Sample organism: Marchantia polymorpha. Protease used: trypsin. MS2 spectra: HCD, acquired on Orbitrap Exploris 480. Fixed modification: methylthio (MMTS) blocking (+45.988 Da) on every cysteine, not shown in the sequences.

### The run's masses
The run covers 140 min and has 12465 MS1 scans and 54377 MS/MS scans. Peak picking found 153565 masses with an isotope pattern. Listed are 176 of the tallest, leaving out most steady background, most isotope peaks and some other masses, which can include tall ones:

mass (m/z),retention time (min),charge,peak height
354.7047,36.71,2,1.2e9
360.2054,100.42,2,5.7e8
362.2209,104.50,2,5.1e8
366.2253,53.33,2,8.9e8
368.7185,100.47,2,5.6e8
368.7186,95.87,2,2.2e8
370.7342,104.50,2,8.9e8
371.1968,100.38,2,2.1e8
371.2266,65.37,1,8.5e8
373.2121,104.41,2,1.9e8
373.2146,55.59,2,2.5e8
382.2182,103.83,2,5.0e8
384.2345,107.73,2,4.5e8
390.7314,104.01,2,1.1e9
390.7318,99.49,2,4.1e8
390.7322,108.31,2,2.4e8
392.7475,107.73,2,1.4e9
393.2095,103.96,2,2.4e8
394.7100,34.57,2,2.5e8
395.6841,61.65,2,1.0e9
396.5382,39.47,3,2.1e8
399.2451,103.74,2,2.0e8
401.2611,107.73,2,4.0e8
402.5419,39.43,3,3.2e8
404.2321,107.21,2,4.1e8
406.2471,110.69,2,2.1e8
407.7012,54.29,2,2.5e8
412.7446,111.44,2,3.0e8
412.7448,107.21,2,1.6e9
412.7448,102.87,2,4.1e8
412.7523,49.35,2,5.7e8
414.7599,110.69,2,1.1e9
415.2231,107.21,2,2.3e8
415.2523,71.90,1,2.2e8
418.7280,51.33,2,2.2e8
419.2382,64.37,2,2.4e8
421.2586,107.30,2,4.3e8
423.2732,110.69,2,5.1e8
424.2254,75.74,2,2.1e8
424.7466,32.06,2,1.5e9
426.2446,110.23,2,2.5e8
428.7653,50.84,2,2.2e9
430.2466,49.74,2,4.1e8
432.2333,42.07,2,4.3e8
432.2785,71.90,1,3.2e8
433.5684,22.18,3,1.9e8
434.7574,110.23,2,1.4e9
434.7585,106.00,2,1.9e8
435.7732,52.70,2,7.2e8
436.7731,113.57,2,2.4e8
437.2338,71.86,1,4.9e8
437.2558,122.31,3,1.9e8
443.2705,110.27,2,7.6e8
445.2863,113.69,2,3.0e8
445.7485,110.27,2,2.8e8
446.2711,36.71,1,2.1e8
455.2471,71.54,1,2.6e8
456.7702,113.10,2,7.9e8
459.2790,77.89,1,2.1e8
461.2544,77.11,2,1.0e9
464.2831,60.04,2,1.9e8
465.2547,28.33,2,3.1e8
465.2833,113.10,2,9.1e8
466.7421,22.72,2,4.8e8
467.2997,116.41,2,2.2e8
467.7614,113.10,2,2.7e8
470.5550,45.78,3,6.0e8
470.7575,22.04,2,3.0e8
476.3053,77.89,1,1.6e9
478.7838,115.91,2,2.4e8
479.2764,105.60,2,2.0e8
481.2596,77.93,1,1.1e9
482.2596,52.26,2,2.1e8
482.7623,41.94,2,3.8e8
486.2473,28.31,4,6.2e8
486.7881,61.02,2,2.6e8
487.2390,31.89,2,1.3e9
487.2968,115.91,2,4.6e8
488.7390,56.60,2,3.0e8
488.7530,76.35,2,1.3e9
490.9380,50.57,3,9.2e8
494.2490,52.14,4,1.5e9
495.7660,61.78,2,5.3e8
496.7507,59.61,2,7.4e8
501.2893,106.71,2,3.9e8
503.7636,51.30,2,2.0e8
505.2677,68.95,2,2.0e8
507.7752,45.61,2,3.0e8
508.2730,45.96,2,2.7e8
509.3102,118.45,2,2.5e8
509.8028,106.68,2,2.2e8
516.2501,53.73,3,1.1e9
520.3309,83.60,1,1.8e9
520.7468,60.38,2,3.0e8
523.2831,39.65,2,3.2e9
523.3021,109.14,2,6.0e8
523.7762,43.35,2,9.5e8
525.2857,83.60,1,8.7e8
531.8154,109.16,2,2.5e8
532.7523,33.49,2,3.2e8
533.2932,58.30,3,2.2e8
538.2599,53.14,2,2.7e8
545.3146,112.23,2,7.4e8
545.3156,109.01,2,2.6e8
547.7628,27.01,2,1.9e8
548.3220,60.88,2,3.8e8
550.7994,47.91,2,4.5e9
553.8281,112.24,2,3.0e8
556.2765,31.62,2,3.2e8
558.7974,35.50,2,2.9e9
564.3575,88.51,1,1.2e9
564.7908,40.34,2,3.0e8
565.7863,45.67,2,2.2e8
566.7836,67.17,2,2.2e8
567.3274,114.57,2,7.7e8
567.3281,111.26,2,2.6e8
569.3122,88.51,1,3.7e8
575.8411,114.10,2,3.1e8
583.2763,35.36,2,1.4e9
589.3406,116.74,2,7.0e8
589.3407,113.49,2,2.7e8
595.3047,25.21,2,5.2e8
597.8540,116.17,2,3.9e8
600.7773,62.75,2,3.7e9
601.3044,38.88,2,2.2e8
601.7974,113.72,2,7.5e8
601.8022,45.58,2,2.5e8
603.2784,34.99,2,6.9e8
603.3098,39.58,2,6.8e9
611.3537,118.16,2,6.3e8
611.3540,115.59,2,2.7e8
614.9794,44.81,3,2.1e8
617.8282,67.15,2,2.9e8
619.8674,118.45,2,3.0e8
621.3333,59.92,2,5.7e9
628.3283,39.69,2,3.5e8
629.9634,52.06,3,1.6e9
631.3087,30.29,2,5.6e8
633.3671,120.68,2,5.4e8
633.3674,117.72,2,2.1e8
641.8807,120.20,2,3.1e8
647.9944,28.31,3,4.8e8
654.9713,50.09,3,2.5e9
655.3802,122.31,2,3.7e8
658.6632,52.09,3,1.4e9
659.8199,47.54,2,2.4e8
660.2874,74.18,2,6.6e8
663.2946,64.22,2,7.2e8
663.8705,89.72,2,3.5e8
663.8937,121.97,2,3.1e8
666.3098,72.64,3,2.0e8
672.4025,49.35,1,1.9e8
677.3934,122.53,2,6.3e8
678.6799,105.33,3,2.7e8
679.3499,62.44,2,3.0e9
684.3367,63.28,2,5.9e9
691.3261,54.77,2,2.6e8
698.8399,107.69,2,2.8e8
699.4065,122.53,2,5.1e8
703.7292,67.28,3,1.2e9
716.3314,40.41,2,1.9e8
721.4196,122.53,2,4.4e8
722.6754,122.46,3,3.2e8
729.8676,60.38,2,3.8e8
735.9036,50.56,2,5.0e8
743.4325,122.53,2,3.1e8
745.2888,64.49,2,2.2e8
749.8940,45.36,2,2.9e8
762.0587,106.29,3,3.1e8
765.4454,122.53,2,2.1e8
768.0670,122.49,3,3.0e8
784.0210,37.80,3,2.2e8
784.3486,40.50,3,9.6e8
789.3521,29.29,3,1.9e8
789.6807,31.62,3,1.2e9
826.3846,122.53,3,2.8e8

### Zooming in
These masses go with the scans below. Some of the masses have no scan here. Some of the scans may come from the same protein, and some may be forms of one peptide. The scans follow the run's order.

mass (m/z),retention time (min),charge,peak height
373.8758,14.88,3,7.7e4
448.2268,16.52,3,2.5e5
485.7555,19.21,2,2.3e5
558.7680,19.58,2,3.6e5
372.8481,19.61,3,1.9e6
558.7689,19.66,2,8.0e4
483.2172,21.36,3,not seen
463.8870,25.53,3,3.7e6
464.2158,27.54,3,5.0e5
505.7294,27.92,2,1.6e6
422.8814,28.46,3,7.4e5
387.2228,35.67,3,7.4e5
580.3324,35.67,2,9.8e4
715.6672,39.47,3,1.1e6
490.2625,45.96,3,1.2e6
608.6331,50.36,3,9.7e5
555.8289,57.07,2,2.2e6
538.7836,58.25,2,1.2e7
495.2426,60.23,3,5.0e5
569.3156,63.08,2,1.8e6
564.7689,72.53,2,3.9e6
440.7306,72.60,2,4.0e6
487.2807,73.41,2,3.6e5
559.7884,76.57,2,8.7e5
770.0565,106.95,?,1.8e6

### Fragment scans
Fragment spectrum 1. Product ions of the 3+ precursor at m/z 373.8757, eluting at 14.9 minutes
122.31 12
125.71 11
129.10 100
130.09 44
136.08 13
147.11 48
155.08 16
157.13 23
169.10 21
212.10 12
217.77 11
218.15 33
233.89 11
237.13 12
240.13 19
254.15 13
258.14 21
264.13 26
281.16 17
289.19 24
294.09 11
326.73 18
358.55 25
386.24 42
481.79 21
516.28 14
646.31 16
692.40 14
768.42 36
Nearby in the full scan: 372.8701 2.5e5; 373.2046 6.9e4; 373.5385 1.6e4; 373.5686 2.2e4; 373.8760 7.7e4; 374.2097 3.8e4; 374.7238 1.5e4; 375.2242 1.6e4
Candidate: unassigned

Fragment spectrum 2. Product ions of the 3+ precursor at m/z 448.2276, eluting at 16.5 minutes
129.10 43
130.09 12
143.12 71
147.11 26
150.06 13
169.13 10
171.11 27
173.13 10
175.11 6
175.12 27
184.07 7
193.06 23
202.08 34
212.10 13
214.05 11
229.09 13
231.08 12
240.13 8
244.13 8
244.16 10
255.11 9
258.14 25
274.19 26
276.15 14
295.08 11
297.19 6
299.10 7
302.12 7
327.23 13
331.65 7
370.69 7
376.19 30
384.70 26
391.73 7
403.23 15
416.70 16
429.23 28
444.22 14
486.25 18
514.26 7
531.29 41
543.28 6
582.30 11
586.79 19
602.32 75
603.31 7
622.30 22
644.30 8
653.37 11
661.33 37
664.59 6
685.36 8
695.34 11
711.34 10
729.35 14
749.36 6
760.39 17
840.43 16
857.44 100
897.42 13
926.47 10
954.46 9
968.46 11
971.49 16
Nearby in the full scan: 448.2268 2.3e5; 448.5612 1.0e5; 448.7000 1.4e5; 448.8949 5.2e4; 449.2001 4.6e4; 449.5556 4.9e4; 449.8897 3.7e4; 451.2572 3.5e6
Candidate: VASNNPVNRDEK (almost certain, 99%)
From: PB1 domain-containing protein (AXG93_2528s2100, A0A176WRB9)
Fragment ions: y1-18 = 129.10 | y1-17 = 130.09 | a2 = 143.12 | y1 = 147.11 | b2 = 171.11 | internal SN-18 = 184.07 | internal SN = 202.08 | internal NP = 212.10 | internal NN = 229.09 | b3-18 = 240.13 | b3 = 258.14 | y2 = 276.15 | y7^2 = 429.23 | y8^2 = 486.25 | y9^2 = 543.28 | internal PVNRD = 582.30 | y10^2 = 586.79 | y11^2 = 622.30 | y5-17 = 644.30 | y5 = 661.33 | internal PVNRDE = 711.34 | y6 = 760.39 | y7-17 = 840.43 | y7 = 857.44 | y8-17 = 954.46 | y8 = 971.49

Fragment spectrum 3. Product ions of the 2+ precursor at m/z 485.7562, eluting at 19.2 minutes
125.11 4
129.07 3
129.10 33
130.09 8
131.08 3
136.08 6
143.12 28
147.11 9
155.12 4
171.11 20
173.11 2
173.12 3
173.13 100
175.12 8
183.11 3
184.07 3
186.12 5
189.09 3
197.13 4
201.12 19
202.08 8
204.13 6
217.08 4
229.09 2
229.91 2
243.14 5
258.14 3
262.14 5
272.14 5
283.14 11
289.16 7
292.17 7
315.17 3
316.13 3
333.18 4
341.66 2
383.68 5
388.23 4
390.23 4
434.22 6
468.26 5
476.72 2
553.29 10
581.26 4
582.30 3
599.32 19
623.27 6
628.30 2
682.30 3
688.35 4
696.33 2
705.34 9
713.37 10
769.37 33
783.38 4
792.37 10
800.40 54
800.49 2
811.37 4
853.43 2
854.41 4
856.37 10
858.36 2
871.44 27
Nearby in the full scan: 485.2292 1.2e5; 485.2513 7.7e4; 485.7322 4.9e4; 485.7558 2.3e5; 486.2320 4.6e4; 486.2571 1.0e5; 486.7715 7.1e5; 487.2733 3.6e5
Compared with scan 2, the neutral mass is about 372.16 Da lighter. Shared peaks include scan 2's b2 and b3. Moved by the same mass, divided by the ion's charge: scan 2's y5 to 289.16 (y2 here), y6 to 388.23 (y3 here), y7^2 to 243.14 (y4^2 here), y8 to 599.32 (y5 here).
Candidate: VASNNPVNR (almost certain, 99%)
From: PB1 domain-containing protein (AXG93_2528s2100, A0A176WRB9)
Fragment ions: a2 = 143.12 | b2 = 171.11 | y1 = 175.12 | y4^2 = 243.14 | b3 = 258.14 | y2-17 = 272.14 | y2 = 289.16 | internal SNN = 316.13 | y3 = 388.23 | y4-17 = 468.26 | y5-17 = 582.30 | y5 = 599.32 | y6-17 = 696.33 | y6 = 713.37 | y7-17 = 783.38 | y7 = 800.40 | y8-18 = 853.43 | y8-17 = 854.41 | y8 = 871.44

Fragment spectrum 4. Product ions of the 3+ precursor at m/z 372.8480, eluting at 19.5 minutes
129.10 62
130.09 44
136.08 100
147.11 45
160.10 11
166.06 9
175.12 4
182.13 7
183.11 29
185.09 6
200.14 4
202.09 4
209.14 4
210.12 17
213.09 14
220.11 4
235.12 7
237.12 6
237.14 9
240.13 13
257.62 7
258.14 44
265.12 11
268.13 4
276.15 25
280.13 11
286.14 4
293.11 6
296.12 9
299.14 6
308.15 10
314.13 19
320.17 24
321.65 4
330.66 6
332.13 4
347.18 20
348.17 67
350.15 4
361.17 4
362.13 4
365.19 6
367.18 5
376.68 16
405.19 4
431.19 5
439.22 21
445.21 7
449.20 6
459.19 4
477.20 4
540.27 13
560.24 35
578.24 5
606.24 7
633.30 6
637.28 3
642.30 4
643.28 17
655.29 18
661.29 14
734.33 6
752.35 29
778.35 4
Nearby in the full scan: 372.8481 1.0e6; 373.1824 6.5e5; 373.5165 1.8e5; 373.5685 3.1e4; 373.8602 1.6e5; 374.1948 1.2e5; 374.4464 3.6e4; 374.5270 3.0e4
Candidate: QVHPDTYEK (almost certain, 99%)
From: Uncharacterized protein (AXG93_537s1040, A0A176WE81)
Fragment ions: y1-18 = 129.10 | y1-17 = 130.09 | imm. Y = 136.08 | y1 = 147.11 | internal PD-28 = 185.09 | a2 = 200.14 | internal VH-28 = 209.14 | b2-18 = 210.12 | internal PD = 213.09 | internal HP = 235.12 | internal TY-28 = 237.12 | internal VH = 237.14 | y2-18 = 258.14 | internal TY = 265.12 | y2 = 276.15 | b5-18^2 = 280.13 | internal YE = 293.11 | internal PDT-18 = 296.12 | internal PDT = 314.13 | b6-18^2 = 330.66 | b3-18 = 347.18 | b3-17 = 348.17 | internal HPD = 350.15 | b3 = 365.19 | y6^2 = 376.68 | y3 = 439.22 | y7^2 = 445.21 | b8-17^2 = 477.20 | y4 = 540.27 | b5-17 = 560.24 | internal PDTYE = 606.24 | y5-18 = 637.28 | y5 = 655.29 | b6-17 = 661.29 | y6-18 = 734.33 | y6 = 752.35

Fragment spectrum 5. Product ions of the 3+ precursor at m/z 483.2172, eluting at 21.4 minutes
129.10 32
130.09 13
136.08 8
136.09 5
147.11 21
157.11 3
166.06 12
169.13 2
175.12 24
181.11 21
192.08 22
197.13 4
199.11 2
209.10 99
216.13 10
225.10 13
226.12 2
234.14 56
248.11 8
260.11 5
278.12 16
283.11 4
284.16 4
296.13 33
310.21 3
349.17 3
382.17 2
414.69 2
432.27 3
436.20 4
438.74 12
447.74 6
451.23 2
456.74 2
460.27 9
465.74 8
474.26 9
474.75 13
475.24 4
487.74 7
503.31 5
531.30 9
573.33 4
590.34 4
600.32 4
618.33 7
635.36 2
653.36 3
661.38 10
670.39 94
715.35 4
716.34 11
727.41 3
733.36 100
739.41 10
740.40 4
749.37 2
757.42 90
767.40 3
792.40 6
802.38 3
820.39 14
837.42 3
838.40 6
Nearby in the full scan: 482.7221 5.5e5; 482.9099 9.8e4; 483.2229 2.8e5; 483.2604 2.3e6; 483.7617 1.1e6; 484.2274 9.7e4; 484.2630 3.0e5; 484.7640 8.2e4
Candidate: none found

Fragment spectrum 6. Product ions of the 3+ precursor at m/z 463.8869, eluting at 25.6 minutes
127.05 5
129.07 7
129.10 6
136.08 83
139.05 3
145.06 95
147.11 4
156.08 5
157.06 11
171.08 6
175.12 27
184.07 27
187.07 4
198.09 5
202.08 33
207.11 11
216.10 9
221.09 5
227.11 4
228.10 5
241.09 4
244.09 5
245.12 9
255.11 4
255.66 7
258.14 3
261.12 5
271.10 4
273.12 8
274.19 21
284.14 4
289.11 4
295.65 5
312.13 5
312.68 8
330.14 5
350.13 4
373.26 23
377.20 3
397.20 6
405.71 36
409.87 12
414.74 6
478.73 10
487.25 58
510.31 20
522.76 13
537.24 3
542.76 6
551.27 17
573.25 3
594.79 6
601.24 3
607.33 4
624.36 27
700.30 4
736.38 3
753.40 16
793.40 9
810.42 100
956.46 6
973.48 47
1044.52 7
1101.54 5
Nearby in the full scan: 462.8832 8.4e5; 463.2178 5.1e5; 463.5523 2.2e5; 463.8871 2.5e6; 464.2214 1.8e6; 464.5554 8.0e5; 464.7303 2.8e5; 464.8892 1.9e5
Candidate: SGGSGAYGENHVVR (almost certain, 99%)
From: TOG domain-containing protein (Mp_3g24000, A0AAF6B465)
Fragment ions: b2-18 = 127.05 | internal GA = 129.07 | imm. Y = 136.08 | b2 = 145.06 | y1 = 175.12 | b3-18 = 184.07 | internal GE = 187.07 | internal SGA-18 = 198.09 | b3 = 202.08 | internal SGA = 216.10 | internal YG = 221.09 | internal EN = 244.09 | y4^2 = 255.66 | a4 = 261.12 | b4-18 = 271.10 | internal GSGA = 273.12 | y2 = 274.19 | b4 = 289.11 | y5^2 = 312.68 | internal YGE = 350.13 | y3 = 373.26 | y6^2 = 377.20 | y7-17^2 = 397.20 | y7^2 = 405.71 | y8-17^2 = 478.73 | y8^2 = 487.25 | y4 = 510.31 | y9^2 = 522.76 | y10-17^2 = 542.76 | y10^2 = 551.27 | y11^2 = 594.79 | y5-17 = 607.33 | y5 = 624.36 | y6-17 = 736.38 | y6 = 753.40 | y7-17 = 793.40 | y7 = 810.42 | y8-17 = 956.46 | y8 = 973.48 | y9 = 1044.52 | y10 = 1101.54

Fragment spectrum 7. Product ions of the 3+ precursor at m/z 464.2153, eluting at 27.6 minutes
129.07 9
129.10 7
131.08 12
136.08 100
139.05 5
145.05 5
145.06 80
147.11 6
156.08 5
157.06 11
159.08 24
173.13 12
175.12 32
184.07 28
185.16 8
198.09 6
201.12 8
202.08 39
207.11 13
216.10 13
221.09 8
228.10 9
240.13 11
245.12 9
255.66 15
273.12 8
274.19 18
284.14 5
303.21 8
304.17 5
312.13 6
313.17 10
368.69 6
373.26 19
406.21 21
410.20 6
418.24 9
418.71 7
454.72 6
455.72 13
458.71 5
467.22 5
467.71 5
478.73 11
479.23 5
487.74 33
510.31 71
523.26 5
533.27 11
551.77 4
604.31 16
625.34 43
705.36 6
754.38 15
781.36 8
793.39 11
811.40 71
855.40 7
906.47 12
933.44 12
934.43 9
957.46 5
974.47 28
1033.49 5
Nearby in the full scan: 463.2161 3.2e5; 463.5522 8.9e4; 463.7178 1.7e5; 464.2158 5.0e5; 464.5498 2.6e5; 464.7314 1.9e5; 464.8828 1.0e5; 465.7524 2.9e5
Against scan 6, the neutral mass is about 0.99 Da heavier. Shared peaks include scan 6's b2, b3, y1, y2, y3, y4 and y4^2. Moved by the same mass, divided by the ion's charge: that scan's y5 to 625.34, y5^2 to 313.17, y6 to 754.38, y7 to 811.40, y7^2 to 406.21.
Candidate: SGGSGAYGEN[Deamidated]HVVR (almost certain, 99%)
From: TOG domain-containing protein (Mp_3g24000, A0AAF6B465)
Fragment ions: internal GA = 129.07 | imm. Y = 136.08 | b2 = 145.06 | y1 = 175.12 | b3-18 = 184.07 | internal SGA-18 = 198.09 | b3 = 202.08 | internal SGA = 216.10 | internal YG = 221.09 | y4^2 = 255.66 | internal GSGA = 273.12 | y2 = 274.19 | y5^2 = 313.17 | y6-18^2 = 368.69 | y3 = 373.26 | y7^2 = 406.21 | y8-18^2 = 478.73 | y8-17^2 = 479.23 | y8^2 = 487.74 | y4 = 510.31 | y9^2 = 523.26 | y10^2 = 551.77 | y5 = 625.34 | y6 = 754.38 | y7-18 = 793.39 | y7 = 811.40 | y8 = 974.47

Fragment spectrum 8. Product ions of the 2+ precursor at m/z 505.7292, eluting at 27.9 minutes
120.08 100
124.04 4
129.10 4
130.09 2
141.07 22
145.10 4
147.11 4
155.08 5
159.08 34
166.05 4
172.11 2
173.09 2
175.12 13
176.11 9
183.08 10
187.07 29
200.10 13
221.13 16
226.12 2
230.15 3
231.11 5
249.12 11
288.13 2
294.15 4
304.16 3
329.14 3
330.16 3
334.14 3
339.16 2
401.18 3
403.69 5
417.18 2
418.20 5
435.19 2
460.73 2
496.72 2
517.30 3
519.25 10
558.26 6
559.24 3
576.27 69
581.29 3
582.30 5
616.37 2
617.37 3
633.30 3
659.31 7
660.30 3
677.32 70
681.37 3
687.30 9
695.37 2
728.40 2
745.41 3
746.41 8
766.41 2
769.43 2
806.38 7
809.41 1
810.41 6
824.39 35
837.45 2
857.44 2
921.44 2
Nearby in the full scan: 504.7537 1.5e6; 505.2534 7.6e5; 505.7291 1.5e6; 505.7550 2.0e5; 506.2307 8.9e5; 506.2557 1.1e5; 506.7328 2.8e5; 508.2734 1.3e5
Candidate: GEFTGTNER (almost certain, 99%)
From: TOG domain-containing protein (Mp_3g24000, A0AAF6B465)
Fragment ions: imm. F = 120.08 | a2 = 159.08 | y1 = 175.12 | b2 = 187.07 | internal FT-28 = 221.13 | internal FT-18 = 231.11 | internal FT = 249.12 | y2 = 304.16 | y6-18^2 = 330.16 | b3 = 334.14 | y6^2 = 339.16 | y3-17 = 401.18 | y7-18^2 = 403.69 | b4-18 = 417.18 | y3 = 418.20 | b4 = 435.19 | p-18^2 = 496.72 | y4 = 519.25 | y5-18 = 558.26 | y5-17 = 559.24 | y5 = 576.27 | y6-18 = 659.31 | y6 = 677.32 | y7-18 = 806.38 | y7 = 824.39

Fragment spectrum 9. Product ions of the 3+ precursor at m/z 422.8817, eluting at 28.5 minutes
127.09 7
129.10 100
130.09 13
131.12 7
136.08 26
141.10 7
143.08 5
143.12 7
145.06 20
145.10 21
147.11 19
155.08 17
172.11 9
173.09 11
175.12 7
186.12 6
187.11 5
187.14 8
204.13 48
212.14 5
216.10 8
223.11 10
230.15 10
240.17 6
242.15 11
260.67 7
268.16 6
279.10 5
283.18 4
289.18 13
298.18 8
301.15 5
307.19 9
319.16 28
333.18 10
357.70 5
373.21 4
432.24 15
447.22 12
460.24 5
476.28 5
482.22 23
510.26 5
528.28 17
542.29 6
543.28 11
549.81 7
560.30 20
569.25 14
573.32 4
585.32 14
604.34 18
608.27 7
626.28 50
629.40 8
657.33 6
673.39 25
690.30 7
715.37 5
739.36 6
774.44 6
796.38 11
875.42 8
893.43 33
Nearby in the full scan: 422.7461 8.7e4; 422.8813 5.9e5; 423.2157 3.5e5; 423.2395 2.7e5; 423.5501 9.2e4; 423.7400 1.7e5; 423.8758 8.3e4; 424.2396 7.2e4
Candidate: GSTKPGIGSYDGK (almost certain, 99%)
From: TOG domain-containing protein (Mp_3g24000, A0AAF6B465)
Fragment ions: internal PG-28 = 127.09 | y1-18 = 129.10 | y1-17 = 130.09 | imm. Y = 136.08 | b2 = 145.06 | y1 = 147.11 | internal PG = 155.08 | y2-18 = 186.12 | y2-17 = 187.11 | y2 = 204.13 | internal TK-18 = 212.14 | internal TK = 230.15 | internal PGI = 268.16 | internal YD = 279.10 | internal KPG = 283.18 | y3-18 = 301.15 | y3 = 319.16 | y9^2 = 447.22 | y4 = 482.22 | b6-18 = 510.26 | b6 = 528.28 | y5 = 569.25 | y6-18 = 608.27 | y6 = 626.28 | y7 = 739.36 | y8 = 796.38 | y9-18 = 875.42 | y9 = 893.43

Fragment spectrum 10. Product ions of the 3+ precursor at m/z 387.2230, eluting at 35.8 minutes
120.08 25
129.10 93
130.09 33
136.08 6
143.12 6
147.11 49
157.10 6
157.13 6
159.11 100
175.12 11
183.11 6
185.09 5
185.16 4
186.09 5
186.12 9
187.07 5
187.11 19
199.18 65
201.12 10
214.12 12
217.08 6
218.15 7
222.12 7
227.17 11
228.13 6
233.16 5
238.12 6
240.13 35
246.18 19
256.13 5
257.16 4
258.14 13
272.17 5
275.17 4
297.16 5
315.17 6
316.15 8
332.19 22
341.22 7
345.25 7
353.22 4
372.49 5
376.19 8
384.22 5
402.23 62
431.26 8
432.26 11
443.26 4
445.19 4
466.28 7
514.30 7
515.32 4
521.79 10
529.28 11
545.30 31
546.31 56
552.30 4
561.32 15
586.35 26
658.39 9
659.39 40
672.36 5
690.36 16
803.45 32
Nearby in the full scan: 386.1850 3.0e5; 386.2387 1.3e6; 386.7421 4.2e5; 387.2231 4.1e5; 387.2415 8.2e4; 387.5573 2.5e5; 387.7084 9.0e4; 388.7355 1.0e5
Candidate: VEKLESEVVK (almost certain, 99%)
From: CRAL-TRIO domain-containing protein (AXG93_3053s1060, A0A176WS77)
Fragment ions: y1-18 = 129.10 | y1-17 = 130.09 | y1 = 147.11 | a2 = 201.12 | y2 = 246.18 | internal SEV = 316.15 | y3 = 345.25 | internal ESEV = 445.19 | y8^2 = 466.28 | y9-18^2 = 521.79 | y5 = 561.32 | y6-18 = 672.36 | y6 = 690.36 | y7 = 803.45

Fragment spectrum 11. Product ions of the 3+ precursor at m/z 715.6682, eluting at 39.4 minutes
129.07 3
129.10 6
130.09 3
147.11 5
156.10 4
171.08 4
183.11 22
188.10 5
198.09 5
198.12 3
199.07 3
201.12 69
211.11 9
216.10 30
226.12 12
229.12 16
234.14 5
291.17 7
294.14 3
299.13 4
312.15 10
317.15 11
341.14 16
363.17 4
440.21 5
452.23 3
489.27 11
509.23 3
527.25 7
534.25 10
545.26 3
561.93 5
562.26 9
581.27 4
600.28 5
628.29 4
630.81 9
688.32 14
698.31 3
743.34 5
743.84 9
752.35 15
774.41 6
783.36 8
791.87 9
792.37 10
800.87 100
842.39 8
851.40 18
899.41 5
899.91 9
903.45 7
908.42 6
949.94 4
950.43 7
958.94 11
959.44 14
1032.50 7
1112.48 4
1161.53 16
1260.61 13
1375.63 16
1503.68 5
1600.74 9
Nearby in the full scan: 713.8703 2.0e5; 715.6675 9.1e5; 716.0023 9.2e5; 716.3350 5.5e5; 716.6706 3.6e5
Candidate: EVTNTPQDVEEEREPTGSK (almost certain, 99%)
From: PUM-HD domain-containing protein (AXG93_4601s1280, A0A176VYZ3)
Fragment ions: y1-18 = 129.10 | y1-17 = 130.09 | y1 = 147.11 | internal TN-28 = 188.10 | internal TN-18 = 198.09 | internal PQ-28 = 198.12 | a2 = 201.12 | b2-18 = 211.11 | internal TN = 216.10 | internal PQ = 226.12 | b2 = 229.12 | y2 = 234.14 | y3 = 291.17 | internal TNT-18 = 299.13 | b3-18 = 312.15 | internal TNT = 317.15 | internal PQD = 341.14 | internal PQDV = 440.21 | y8^2 = 452.23 | y5 = 489.27 | b5-18 = 527.25 | b5 = 545.26 | y10^2 = 581.27 | y11^2 = 630.81 | y12^2 = 688.32 | y13-18^2 = 743.34 | y13-17^2 = 743.84 | y13^2 = 752.35 | y7 = 774.41 | y14-18^2 = 791.87 | y14-17^2 = 792.37 | y14^2 = 800.87 | y15-18^2 = 842.39 | y15^2 = 851.40 | y16-18^2 = 899.41 | y16-17^2 = 899.91 | y8 = 903.45 | y16^2 = 908.42 | y17-18^2 = 949.94 | y17-17^2 = 950.43 | y17^2 = 958.94 | y17^2 iso1 = 959.44 | y9 = 1032.50 | y10 = 1161.53 | y11 = 1260.61 | y12 = 1375.63 | y13 = 1503.68 | y14 = 1600.74

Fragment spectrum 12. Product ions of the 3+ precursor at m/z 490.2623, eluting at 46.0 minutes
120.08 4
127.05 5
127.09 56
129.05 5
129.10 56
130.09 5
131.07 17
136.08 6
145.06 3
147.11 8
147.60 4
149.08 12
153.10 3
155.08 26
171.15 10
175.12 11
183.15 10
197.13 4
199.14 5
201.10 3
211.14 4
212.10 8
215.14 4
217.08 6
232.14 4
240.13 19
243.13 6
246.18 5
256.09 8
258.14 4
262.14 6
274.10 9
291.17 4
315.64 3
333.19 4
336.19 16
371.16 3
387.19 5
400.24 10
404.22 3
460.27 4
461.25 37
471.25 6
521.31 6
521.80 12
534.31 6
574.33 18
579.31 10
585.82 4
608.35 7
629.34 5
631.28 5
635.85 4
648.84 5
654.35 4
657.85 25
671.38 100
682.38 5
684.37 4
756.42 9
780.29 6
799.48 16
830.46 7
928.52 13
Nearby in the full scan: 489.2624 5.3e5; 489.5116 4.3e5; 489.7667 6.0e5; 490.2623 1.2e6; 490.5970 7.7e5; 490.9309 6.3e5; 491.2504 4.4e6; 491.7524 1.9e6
Candidate: GPGSELEKPLGASAR (almost certain, 99%)
From: TOG domain-containing protein (Mp_3g24000, A0AAF6B465)
Fragment ions: internal GS-18 = 127.05 | a2 = 127.09 | internal GS = 145.06 | b2 = 155.08 | y1 = 175.12 | internal PL-28 = 183.15 | internal PL = 211.14 | b3 = 212.10 | internal EL-28 = 215.14 | internal SE = 217.08 | internal EK-18 = 240.13 | internal EL = 243.13 | internal GSE-18 = 256.09 | internal EK = 258.14 | internal GSE = 274.10 | y3 = 333.19 | y7^2 = 336.19 | internal PGSE = 371.16 | internal GSEL = 387.19 | y8^2 = 400.24 | y4 = 404.22 | y5 = 461.25 | y14^3 = 471.25 | y10^2 = 521.31 | y6 = 574.33 | y11^2 = 585.82 | y12^2 = 629.34 | y13-18^2 = 648.84 | y7-17 = 654.35 | y13^2 = 657.85 | y7 = 671.38 | y8 = 799.48 | y9 = 928.52

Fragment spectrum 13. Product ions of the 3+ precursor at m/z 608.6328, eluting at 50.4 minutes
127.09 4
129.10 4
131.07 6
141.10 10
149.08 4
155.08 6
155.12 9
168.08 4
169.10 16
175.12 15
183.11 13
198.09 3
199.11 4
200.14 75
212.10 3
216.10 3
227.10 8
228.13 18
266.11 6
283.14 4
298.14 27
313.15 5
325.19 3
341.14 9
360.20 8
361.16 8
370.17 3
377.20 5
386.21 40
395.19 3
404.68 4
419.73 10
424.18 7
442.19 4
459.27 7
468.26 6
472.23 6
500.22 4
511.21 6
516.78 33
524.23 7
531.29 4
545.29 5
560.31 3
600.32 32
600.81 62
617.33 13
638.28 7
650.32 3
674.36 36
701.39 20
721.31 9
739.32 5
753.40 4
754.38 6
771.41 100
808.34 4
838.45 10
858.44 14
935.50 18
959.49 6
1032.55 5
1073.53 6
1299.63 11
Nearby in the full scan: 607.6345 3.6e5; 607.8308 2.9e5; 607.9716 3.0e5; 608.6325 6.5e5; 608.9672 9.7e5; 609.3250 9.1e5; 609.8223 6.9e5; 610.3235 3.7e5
Candidate: NLPAEPENTSPGGTVANR (almost certain, 99%)
From: TOG domain-containing protein (Mp_3g24000, A0AAF6B465)
Fragment ions: internal PG-28 = 127.09 | internal PA-28 = 141.10 | internal PG = 155.08 | internal PA = 169.10 | y1 = 175.12 | internal NT-18 = 198.09 | internal EP-28 = 199.11 | a2 = 200.14 | internal PGG = 212.10 | internal NT = 216.10 | internal EP = 227.10 | b2 = 228.13 | internal PAE = 298.14 | internal PGGT = 313.15 | b3 = 325.19 | internal PEN = 341.14 | y3 = 360.20 | y8-18^2 = 377.20 | y8^2 = 386.21 | internal PAEP = 395.19 | internal PENT = 442.19 | y4 = 459.27 | internal PAEPE = 524.23 | y5 = 560.31 | y6 = 617.33 | internal PAEPEN = 638.28 | y13^2 = 650.32 | y7 = 674.36 | y8-18 = 753.40 | y8-17 = 754.38 | y8 = 771.41 | y9 = 858.44 | y10 = 959.49 | y11 = 1073.53 | y13 = 1299.63

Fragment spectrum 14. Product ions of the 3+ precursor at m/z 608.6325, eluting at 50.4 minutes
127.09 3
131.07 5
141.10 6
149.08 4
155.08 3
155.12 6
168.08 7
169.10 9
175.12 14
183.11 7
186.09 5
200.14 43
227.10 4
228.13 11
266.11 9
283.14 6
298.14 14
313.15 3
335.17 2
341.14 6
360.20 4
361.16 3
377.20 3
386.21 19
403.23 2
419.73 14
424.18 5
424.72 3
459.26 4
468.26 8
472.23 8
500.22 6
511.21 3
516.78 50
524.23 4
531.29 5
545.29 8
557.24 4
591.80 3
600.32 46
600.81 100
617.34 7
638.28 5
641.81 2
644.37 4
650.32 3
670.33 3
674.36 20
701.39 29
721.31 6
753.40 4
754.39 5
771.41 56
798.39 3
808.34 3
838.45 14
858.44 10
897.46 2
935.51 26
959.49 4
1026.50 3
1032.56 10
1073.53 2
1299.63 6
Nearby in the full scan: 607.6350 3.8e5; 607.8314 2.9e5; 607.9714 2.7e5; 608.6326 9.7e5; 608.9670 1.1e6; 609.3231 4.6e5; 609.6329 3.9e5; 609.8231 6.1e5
The same precursor as scan 13 and at about the same time. Recurring here: that scan's y7, y8, y8^2, y9, y10, y11, y13 and y13^2.
Candidate: NLPAEPENTSPGGTVANR (almost certain, 99%)
From: TOG domain-containing protein (Mp_3g24000, A0AAF6B465)
Fragment ions: y1 = 175.12 | a2 = 200.14 | b2 = 228.13 | internal PAE = 298.14 | internal PGGT = 313.15 | internal PEN = 341.14 | y3 = 360.20 | y8-18^2 = 377.20 | y8^2 = 386.21 | y4 = 459.26 | internal PAEPE = 524.23 | y6 = 617.34 | internal PAEPEN = 638.28 | y13-17^2 = 641.81 | y13^2 = 650.32 | y7 = 674.36 | y8-18 = 753.40 | y8-17 = 754.39 | y8 = 771.41 | y9 = 858.44 | y10 = 959.49 | y11 = 1073.53 | y13 = 1299.63

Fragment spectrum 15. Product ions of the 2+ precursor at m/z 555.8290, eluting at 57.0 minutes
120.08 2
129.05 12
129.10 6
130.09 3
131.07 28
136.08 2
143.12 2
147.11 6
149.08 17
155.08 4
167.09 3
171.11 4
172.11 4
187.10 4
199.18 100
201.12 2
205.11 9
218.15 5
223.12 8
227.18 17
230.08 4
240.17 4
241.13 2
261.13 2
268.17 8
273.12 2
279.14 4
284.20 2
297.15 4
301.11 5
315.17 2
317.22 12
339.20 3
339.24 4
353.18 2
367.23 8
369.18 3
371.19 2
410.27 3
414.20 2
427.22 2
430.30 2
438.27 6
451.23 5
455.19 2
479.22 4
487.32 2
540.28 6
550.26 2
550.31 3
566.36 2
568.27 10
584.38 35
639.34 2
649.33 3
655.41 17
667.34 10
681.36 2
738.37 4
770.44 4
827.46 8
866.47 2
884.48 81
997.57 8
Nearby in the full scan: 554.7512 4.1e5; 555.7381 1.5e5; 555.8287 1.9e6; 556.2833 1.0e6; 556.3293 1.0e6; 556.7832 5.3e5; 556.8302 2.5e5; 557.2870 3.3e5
Candidate: IIGGDAPGIVAK (almost certain, 99%)
From: PB1 domain-containing protein (AXG93_2528s2100, A0A176WRB9)
Fragment ions: y1-18 = 129.10 | y1-17 = 130.09 | internal IG-28 = 143.12 | y1 = 147.11 | internal PG = 155.08 | internal IG = 171.11 | a2 = 199.18 | y2-17 = 201.12 | y2 = 218.15 | b2 = 227.18 | internal GGD = 230.08 | internal PGI = 268.17 | b3 = 284.20 | internal GGDA = 301.11 | y3 = 317.22 | internal APGI = 339.20 | internal PGIV = 367.23 | y4 = 430.30 | internal PGIVA = 438.27 | y5 = 487.32 | y6 = 584.38 | y7 = 655.41 | b8 = 681.36 | y8 = 770.44 | y9 = 827.46 | y10-18 = 866.47 | y10 = 884.48 | y11 = 997.57

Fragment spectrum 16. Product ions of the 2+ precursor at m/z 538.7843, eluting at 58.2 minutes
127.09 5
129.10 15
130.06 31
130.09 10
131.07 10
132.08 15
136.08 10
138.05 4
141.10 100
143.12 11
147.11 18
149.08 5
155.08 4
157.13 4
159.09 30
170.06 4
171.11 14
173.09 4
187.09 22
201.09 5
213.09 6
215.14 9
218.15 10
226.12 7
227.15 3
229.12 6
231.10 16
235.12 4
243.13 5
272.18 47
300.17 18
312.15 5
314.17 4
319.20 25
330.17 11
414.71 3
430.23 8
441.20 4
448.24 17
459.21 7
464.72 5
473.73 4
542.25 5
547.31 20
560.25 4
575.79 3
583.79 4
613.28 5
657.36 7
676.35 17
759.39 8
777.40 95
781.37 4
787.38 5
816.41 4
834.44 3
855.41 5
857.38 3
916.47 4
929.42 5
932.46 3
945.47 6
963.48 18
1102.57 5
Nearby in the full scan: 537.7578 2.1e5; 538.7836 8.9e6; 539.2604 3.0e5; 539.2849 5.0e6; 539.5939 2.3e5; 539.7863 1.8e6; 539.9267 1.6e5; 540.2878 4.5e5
Candidate: LWTEVETAK (almost certain, 99%)
From: Uncharacterized protein (AXG93_537s1040, A0A176WE81)
Fragment ions: y1-18 = 129.10 | y1-17 = 130.09 | y1 = 147.11 | internal TA-18 = 155.08 | imm. W = 159.09 | internal TA = 173.09 | internal TE-18 = 213.09 | y2 = 218.15 | internal EV = 229.12 | internal TE = 231.10 | a2 = 272.18 | b2 = 300.17 | y3 = 319.20 | y6-17^2 = 330.17 | y4-18 = 430.23 | y4 = 448.24 | internal TEVE = 459.21 | y8-17^2 = 473.73 | y5 = 547.31 | y6 = 676.35 | y7-18 = 759.39 | y7 = 777.40 | y8-18 = 945.47 | y8 = 963.48

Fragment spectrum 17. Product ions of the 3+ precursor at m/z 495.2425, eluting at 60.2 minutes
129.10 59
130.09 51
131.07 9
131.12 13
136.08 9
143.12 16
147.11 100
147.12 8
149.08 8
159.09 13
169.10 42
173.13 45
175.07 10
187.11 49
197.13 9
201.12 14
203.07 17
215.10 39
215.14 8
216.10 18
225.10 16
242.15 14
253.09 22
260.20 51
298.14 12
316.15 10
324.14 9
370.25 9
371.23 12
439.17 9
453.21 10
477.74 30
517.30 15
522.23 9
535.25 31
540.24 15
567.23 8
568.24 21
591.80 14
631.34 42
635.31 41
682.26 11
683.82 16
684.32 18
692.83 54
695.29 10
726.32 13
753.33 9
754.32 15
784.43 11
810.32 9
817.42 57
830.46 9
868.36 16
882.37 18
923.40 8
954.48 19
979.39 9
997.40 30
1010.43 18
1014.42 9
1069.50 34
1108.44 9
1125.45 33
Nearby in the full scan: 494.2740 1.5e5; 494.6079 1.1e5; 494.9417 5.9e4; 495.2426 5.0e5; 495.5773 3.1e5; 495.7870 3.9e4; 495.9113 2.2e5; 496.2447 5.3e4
Candidate: VDSIN[Deamidated]HWNEQIK (almost certain, 99%)
From: Uncharacterized protein (AXG93_537s1040, A0A176WE81)
Fragment ions: y1-18 = 129.10 | y1-17 = 130.09 | y1 = 147.11 | imm. W = 159.09 | internal SI-28 = 173.13 | internal DS-28 = 175.07 | a2 = 187.11 | internal SI = 201.12 | internal DS = 203.07 | b2 = 215.10 | internal N[Deamidated]H-28 = 225.10 | internal QI = 242.15 | internal N[Deamidated]H = 253.09 | y2 = 260.20 | internal DSI-18 = 298.14 | internal DSI = 316.15 | internal HW = 324.14 | y3-18 = 370.25 | y3-17 = 371.23 | internal N[Deamidated]HW = 439.17 | internal SIN[Deamidated]H = 453.21 | y7^2 = 477.74 | y4 = 517.30 | y8^2 = 535.25 | internal HWNE = 567.23 | y9^2 = 591.80 | y5 = 631.34 | y10^2 = 635.31 | y11-18^2 = 683.82 | y11-17^2 = 684.32 | y11^2 = 692.83 | y6 = 817.42 | y7 = 954.48 | y8 = 1069.50

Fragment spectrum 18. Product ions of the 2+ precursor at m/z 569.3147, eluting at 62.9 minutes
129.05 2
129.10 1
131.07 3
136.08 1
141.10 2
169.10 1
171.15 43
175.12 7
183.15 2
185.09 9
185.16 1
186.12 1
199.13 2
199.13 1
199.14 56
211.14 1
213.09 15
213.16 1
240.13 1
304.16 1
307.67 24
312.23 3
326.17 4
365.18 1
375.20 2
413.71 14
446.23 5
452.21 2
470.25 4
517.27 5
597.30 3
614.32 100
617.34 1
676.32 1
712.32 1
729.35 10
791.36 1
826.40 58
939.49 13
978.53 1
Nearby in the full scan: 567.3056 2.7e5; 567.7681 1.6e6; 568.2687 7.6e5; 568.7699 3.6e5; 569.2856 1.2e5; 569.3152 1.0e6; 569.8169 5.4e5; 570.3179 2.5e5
Candidate: VVLPDPAAAER (almost certain, 99%)
From: CRAL-TRIO domain-containing protein (AXG93_3053s1060, A0A176WS77)
Fragment ions: internal PA-28 = 141.10 | internal PA = 169.10 | a2 = 171.15 | y1 = 175.12 | internal LP-28 = 183.15 | internal PD-28 = 185.09 | internal VL-28 = 185.16 | b2 = 199.14 | internal LP = 211.14 | internal PD = 213.09 | internal VL = 213.16 | internal PAA = 240.13 | y2 = 304.16 | y6^2 = 307.67 | b3 = 312.23 | internal LPD = 326.17 | y7^2 = 365.18 | y3 = 375.20 | y8^2 = 413.71 | y4 = 446.23 | internal PDPAA = 452.21 | y9^2 = 470.25 | y5 = 517.27 | y6-17 = 597.30 | y6 = 614.32 | y7-17 = 712.32 | y7 = 729.35 | y8 = 826.40 | y9 = 939.49

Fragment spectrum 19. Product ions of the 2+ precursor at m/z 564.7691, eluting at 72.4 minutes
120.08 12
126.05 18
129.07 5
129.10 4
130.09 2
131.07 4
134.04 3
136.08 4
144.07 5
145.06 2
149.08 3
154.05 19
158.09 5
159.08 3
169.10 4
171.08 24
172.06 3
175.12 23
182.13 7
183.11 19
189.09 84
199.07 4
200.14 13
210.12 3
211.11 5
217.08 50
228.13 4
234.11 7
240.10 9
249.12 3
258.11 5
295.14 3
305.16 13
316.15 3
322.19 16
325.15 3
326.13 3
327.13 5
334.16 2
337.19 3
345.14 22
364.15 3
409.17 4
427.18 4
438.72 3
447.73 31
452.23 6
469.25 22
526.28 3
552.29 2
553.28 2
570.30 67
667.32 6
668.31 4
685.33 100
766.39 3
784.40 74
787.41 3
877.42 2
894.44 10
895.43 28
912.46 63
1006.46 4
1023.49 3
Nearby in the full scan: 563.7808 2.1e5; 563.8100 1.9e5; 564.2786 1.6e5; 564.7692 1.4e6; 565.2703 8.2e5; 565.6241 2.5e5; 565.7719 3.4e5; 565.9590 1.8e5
Candidate: SEQVDTFFR (almost certain, 99%)
From: Uncharacterized protein (AXG93_537s1040, A0A176WE81)
Fragment ions: imm. F = 120.08 | y1-17 = 158.09 | y1 = 175.12 | a2 = 189.09 | b2-18 = 199.07 | internal QV-28 = 200.14 | b2 = 217.08 | internal QV = 228.13 | internal EQ-18 = 240.10 | internal TF = 249.12 | internal EQ = 258.11 | internal FF = 295.14 | y2-17 = 305.16 | internal VDT = 316.15 | y2 = 322.19 | b3-18 = 327.13 | y5-18^2 = 334.16 | b3 = 345.14 | internal DTF = 364.15 | b4-17 = 427.18 | y7-18^2 = 447.73 | y3-17 = 452.23 | y3 = 469.25 | y4-18 = 552.29 | y4-17 = 553.28 | y4 = 570.30 | y5-18 = 667.32 | y5-17 = 668.31 | y5 = 685.33 | y6-18 = 766.39 | y6 = 784.40 | y7-18 = 894.44 | y7-17 = 895.43 | y7 = 912.46 | y8-18 = 1023.49

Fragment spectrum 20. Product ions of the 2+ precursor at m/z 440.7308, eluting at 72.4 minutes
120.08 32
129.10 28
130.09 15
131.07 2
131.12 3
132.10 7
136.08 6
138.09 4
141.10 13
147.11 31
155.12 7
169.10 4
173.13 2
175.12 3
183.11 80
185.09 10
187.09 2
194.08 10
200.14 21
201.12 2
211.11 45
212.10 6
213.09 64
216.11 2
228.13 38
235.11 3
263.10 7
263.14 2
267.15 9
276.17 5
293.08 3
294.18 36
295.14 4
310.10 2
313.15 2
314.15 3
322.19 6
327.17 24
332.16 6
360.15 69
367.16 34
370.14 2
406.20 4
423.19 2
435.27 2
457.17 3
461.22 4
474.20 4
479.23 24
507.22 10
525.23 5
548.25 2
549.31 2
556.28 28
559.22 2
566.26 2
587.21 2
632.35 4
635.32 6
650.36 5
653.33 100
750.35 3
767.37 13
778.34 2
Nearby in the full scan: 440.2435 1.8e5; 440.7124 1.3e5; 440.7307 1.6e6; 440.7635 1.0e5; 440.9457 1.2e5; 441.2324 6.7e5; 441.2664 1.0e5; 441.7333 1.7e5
Candidate: LNPDFFK (highly likely, 85%); else something else (less likely, 15%)
From: TOG domain-containing protein (Mp_3g24000, A0AAF6B465)
Fragment ions: imm. F = 120.08 | y1-18 = 129.10 | y1-17 = 130.09 | y1 = 147.11 | internal PD-28 = 185.09 | a2 = 200.14 | b2-17 = 211.11 | internal NP = 212.10 | internal PD = 213.09 | b2 = 228.13 | internal DF-28 = 235.11 | internal DF = 263.10 | internal FF-28 = 267.15 | y2-18 = 276.17 | y2 = 294.18 | internal FF = 295.14 | y5^2 = 327.17 | internal PDF = 360.15 | b4-17 = 423.19 | internal NPDF = 474.20 | internal PDFF = 507.22 | y4 = 556.28 | y5-18 = 635.32 | y5 = 653.33 | y6-17 = 750.35 | y6 = 767.37

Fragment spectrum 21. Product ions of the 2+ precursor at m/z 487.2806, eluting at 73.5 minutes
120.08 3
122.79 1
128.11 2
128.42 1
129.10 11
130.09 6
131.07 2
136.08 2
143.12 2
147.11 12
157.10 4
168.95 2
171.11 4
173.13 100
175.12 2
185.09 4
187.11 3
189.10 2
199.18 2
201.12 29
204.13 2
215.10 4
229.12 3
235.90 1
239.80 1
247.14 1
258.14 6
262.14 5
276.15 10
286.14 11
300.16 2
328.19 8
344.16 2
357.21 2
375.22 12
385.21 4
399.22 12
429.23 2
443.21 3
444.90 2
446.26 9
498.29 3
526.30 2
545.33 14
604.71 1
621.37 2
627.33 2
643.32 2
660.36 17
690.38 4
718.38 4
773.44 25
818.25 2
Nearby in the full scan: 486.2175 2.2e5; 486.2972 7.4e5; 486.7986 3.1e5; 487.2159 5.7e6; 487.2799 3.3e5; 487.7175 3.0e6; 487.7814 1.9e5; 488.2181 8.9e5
Candidate: SLLDVAVEK (almost certain, 99%)
From: PB1 domain-containing protein (AXG93_2528s2100, A0A176WRB9)
Fragment ions: y1-18 = 129.10 | y1-17 = 130.09 | internal VA-28 = 143.12 | y1 = 147.11 | internal VA = 171.11 | a2 = 173.13 | internal DV-28 = 187.11 | b2 = 201.12 | internal DV = 215.10 | internal LD = 229.12 | y2-18 = 258.14 | y2 = 276.15 | internal DVA = 286.14 | internal AVE = 300.16 | internal LDV = 328.19 | y3-18 = 357.21 | y3 = 375.22 | internal DVAV = 385.21 | internal LDVA = 399.22 | b4 = 429.23 | y4 = 446.26 | y5 = 545.33 | y6 = 660.36 | y7 = 773.44

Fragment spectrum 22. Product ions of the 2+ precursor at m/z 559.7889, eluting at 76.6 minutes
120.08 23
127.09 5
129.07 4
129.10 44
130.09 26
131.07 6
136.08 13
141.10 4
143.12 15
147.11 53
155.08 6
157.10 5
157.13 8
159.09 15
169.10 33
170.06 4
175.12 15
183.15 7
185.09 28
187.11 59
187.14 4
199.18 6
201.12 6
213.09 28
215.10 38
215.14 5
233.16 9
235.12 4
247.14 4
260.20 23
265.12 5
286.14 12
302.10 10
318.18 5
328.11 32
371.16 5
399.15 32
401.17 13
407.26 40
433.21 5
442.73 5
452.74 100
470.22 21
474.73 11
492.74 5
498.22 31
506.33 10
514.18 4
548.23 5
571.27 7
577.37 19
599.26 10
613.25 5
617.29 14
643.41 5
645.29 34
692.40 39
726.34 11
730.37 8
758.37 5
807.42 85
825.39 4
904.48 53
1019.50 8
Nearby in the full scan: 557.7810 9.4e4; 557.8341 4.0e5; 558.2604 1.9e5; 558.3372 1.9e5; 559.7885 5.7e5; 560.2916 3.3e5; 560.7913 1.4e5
Candidate: VDPDDAVFLK (almost certain, 99%)
From: PB1 domain-containing protein (AXG93_2528s2100, A0A176WRB9)
Fragment ions: imm. F = 120.08 | y1-18 = 129.10 | y1-17 = 130.09 | y1 = 147.11 | internal DP-28 = 185.09 | a2 = 187.11 | internal DP = 213.09 | b2 = 215.10 | internal VF = 247.14 | y2 = 260.20 | internal DAV = 286.14 | internal DDA = 302.10 | internal AVF = 318.18 | internal DPD = 328.11 | internal PDDA = 399.15 | internal DDAV = 401.17 | y3 = 407.26 | internal DAVF = 433.21 | y8^2 = 452.74 | internal PDDAV = 498.22 | y4 = 506.33 | y5 = 577.37 | b6 = 613.25 | internal PDDAVF = 645.29 | y6 = 692.40 | y7 = 807.42 | y8 = 904.48 | y9 = 1019.50

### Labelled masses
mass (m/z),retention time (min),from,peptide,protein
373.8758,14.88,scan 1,unknown,-
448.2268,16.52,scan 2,VASNNPVNRDEK,PB1 domain-containing protein (A0A176WRB9)
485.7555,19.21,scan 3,VASNNPVNR,PB1 domain-containing protein (A0A176WRB9)
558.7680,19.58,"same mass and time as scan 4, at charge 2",QVHPDTYEK,Uncharacterized protein (A0A176WE81)
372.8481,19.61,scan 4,QVHPDTYEK,Uncharacterized protein (A0A176WE81)
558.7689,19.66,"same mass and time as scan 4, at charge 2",QVHPDTYEK,Uncharacterized protein (A0A176WE81)
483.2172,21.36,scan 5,unknown,-
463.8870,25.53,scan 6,SGGSGAYGENHVVR,TOG domain-containing protein (A0AAF6B465)
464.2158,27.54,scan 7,SGGSGAYGEN[Deamidated]HVVR,TOG domain-containing protein (A0AAF6B465)
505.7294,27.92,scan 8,GEFTGTNER,TOG domain-containing protein (A0AAF6B465)
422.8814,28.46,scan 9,GSTKPGIGSYDGK,TOG domain-containing protein (A0AAF6B465)
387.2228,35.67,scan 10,VEKLESEVVK,CRAL-TRIO domain-containing protein (A0A176WS77)
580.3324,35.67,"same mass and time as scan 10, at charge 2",VEKLESEVVK,CRAL-TRIO domain-containing protein (A0A176WS77)
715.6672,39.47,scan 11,EVTNTPQDVEEEREPTGSK,PUM-HD domain-containing protein (A0A176VYZ3)
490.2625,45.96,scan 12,GPGSELEKPLGASAR,TOG domain-containing protein (A0AAF6B465)
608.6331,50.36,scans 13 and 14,NLPAEPENTSPGGTVANR,TOG domain-containing protein (A0AAF6B465)
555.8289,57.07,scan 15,IIGGDAPGIVAK,PB1 domain-containing protein (A0A176WRB9)
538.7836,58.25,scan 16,LWTEVETAK,Uncharacterized protein (A0A176WE81)
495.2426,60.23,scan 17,VDSIN[Deamidated]HWNEQIK,Uncharacterized protein (A0A176WE81)
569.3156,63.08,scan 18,VVLPDPAAAER,CRAL-TRIO domain-containing protein (A0A176WS77)
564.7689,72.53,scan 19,SEQVDTFFR,Uncharacterized protein (A0A176WE81)
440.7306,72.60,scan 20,LNPDFFK,TOG domain-containing protein (A0AAF6B465)
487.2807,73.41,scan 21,SLLDVAVEK,PB1 domain-containing protein (A0A176WRB9)
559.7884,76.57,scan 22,VDPDDAVFLK,PB1 domain-containing protein (A0A176WRB9)
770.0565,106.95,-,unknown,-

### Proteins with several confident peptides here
- Scans 2, 3, 15, 21 and 22: 5 peptides of PB1 domain-containing protein (AXG93_2528s2100, A0A176WRB9). These scans cover residues 87-96, 316-327, 779-787 and 868-879 of its 965 residues.
- Scans 4, 16, 17 and 19: 4 peptides of Uncharacterized protein (AXG93_537s1040, A0A176WE81). These scans cover residues 207-224, 237-245 and 283-294 of its 757 residues.
- Scans 6, 7, 8, 9, 12, 13, 14 and 20: 6 peptides of TOG domain-containing protein (Mp_3g24000, A0AAF6B465). These scans cover residues 297-314, 381-387, 467-488, 740-753 and 777-791 of its 942 residues.
- Scans 10 and 18: 2 peptides of CRAL-TRIO domain-containing protein (AXG93_3053s1060, A0A176WS77). These scans cover residues 584-593 and 605-615 of its 670 residues.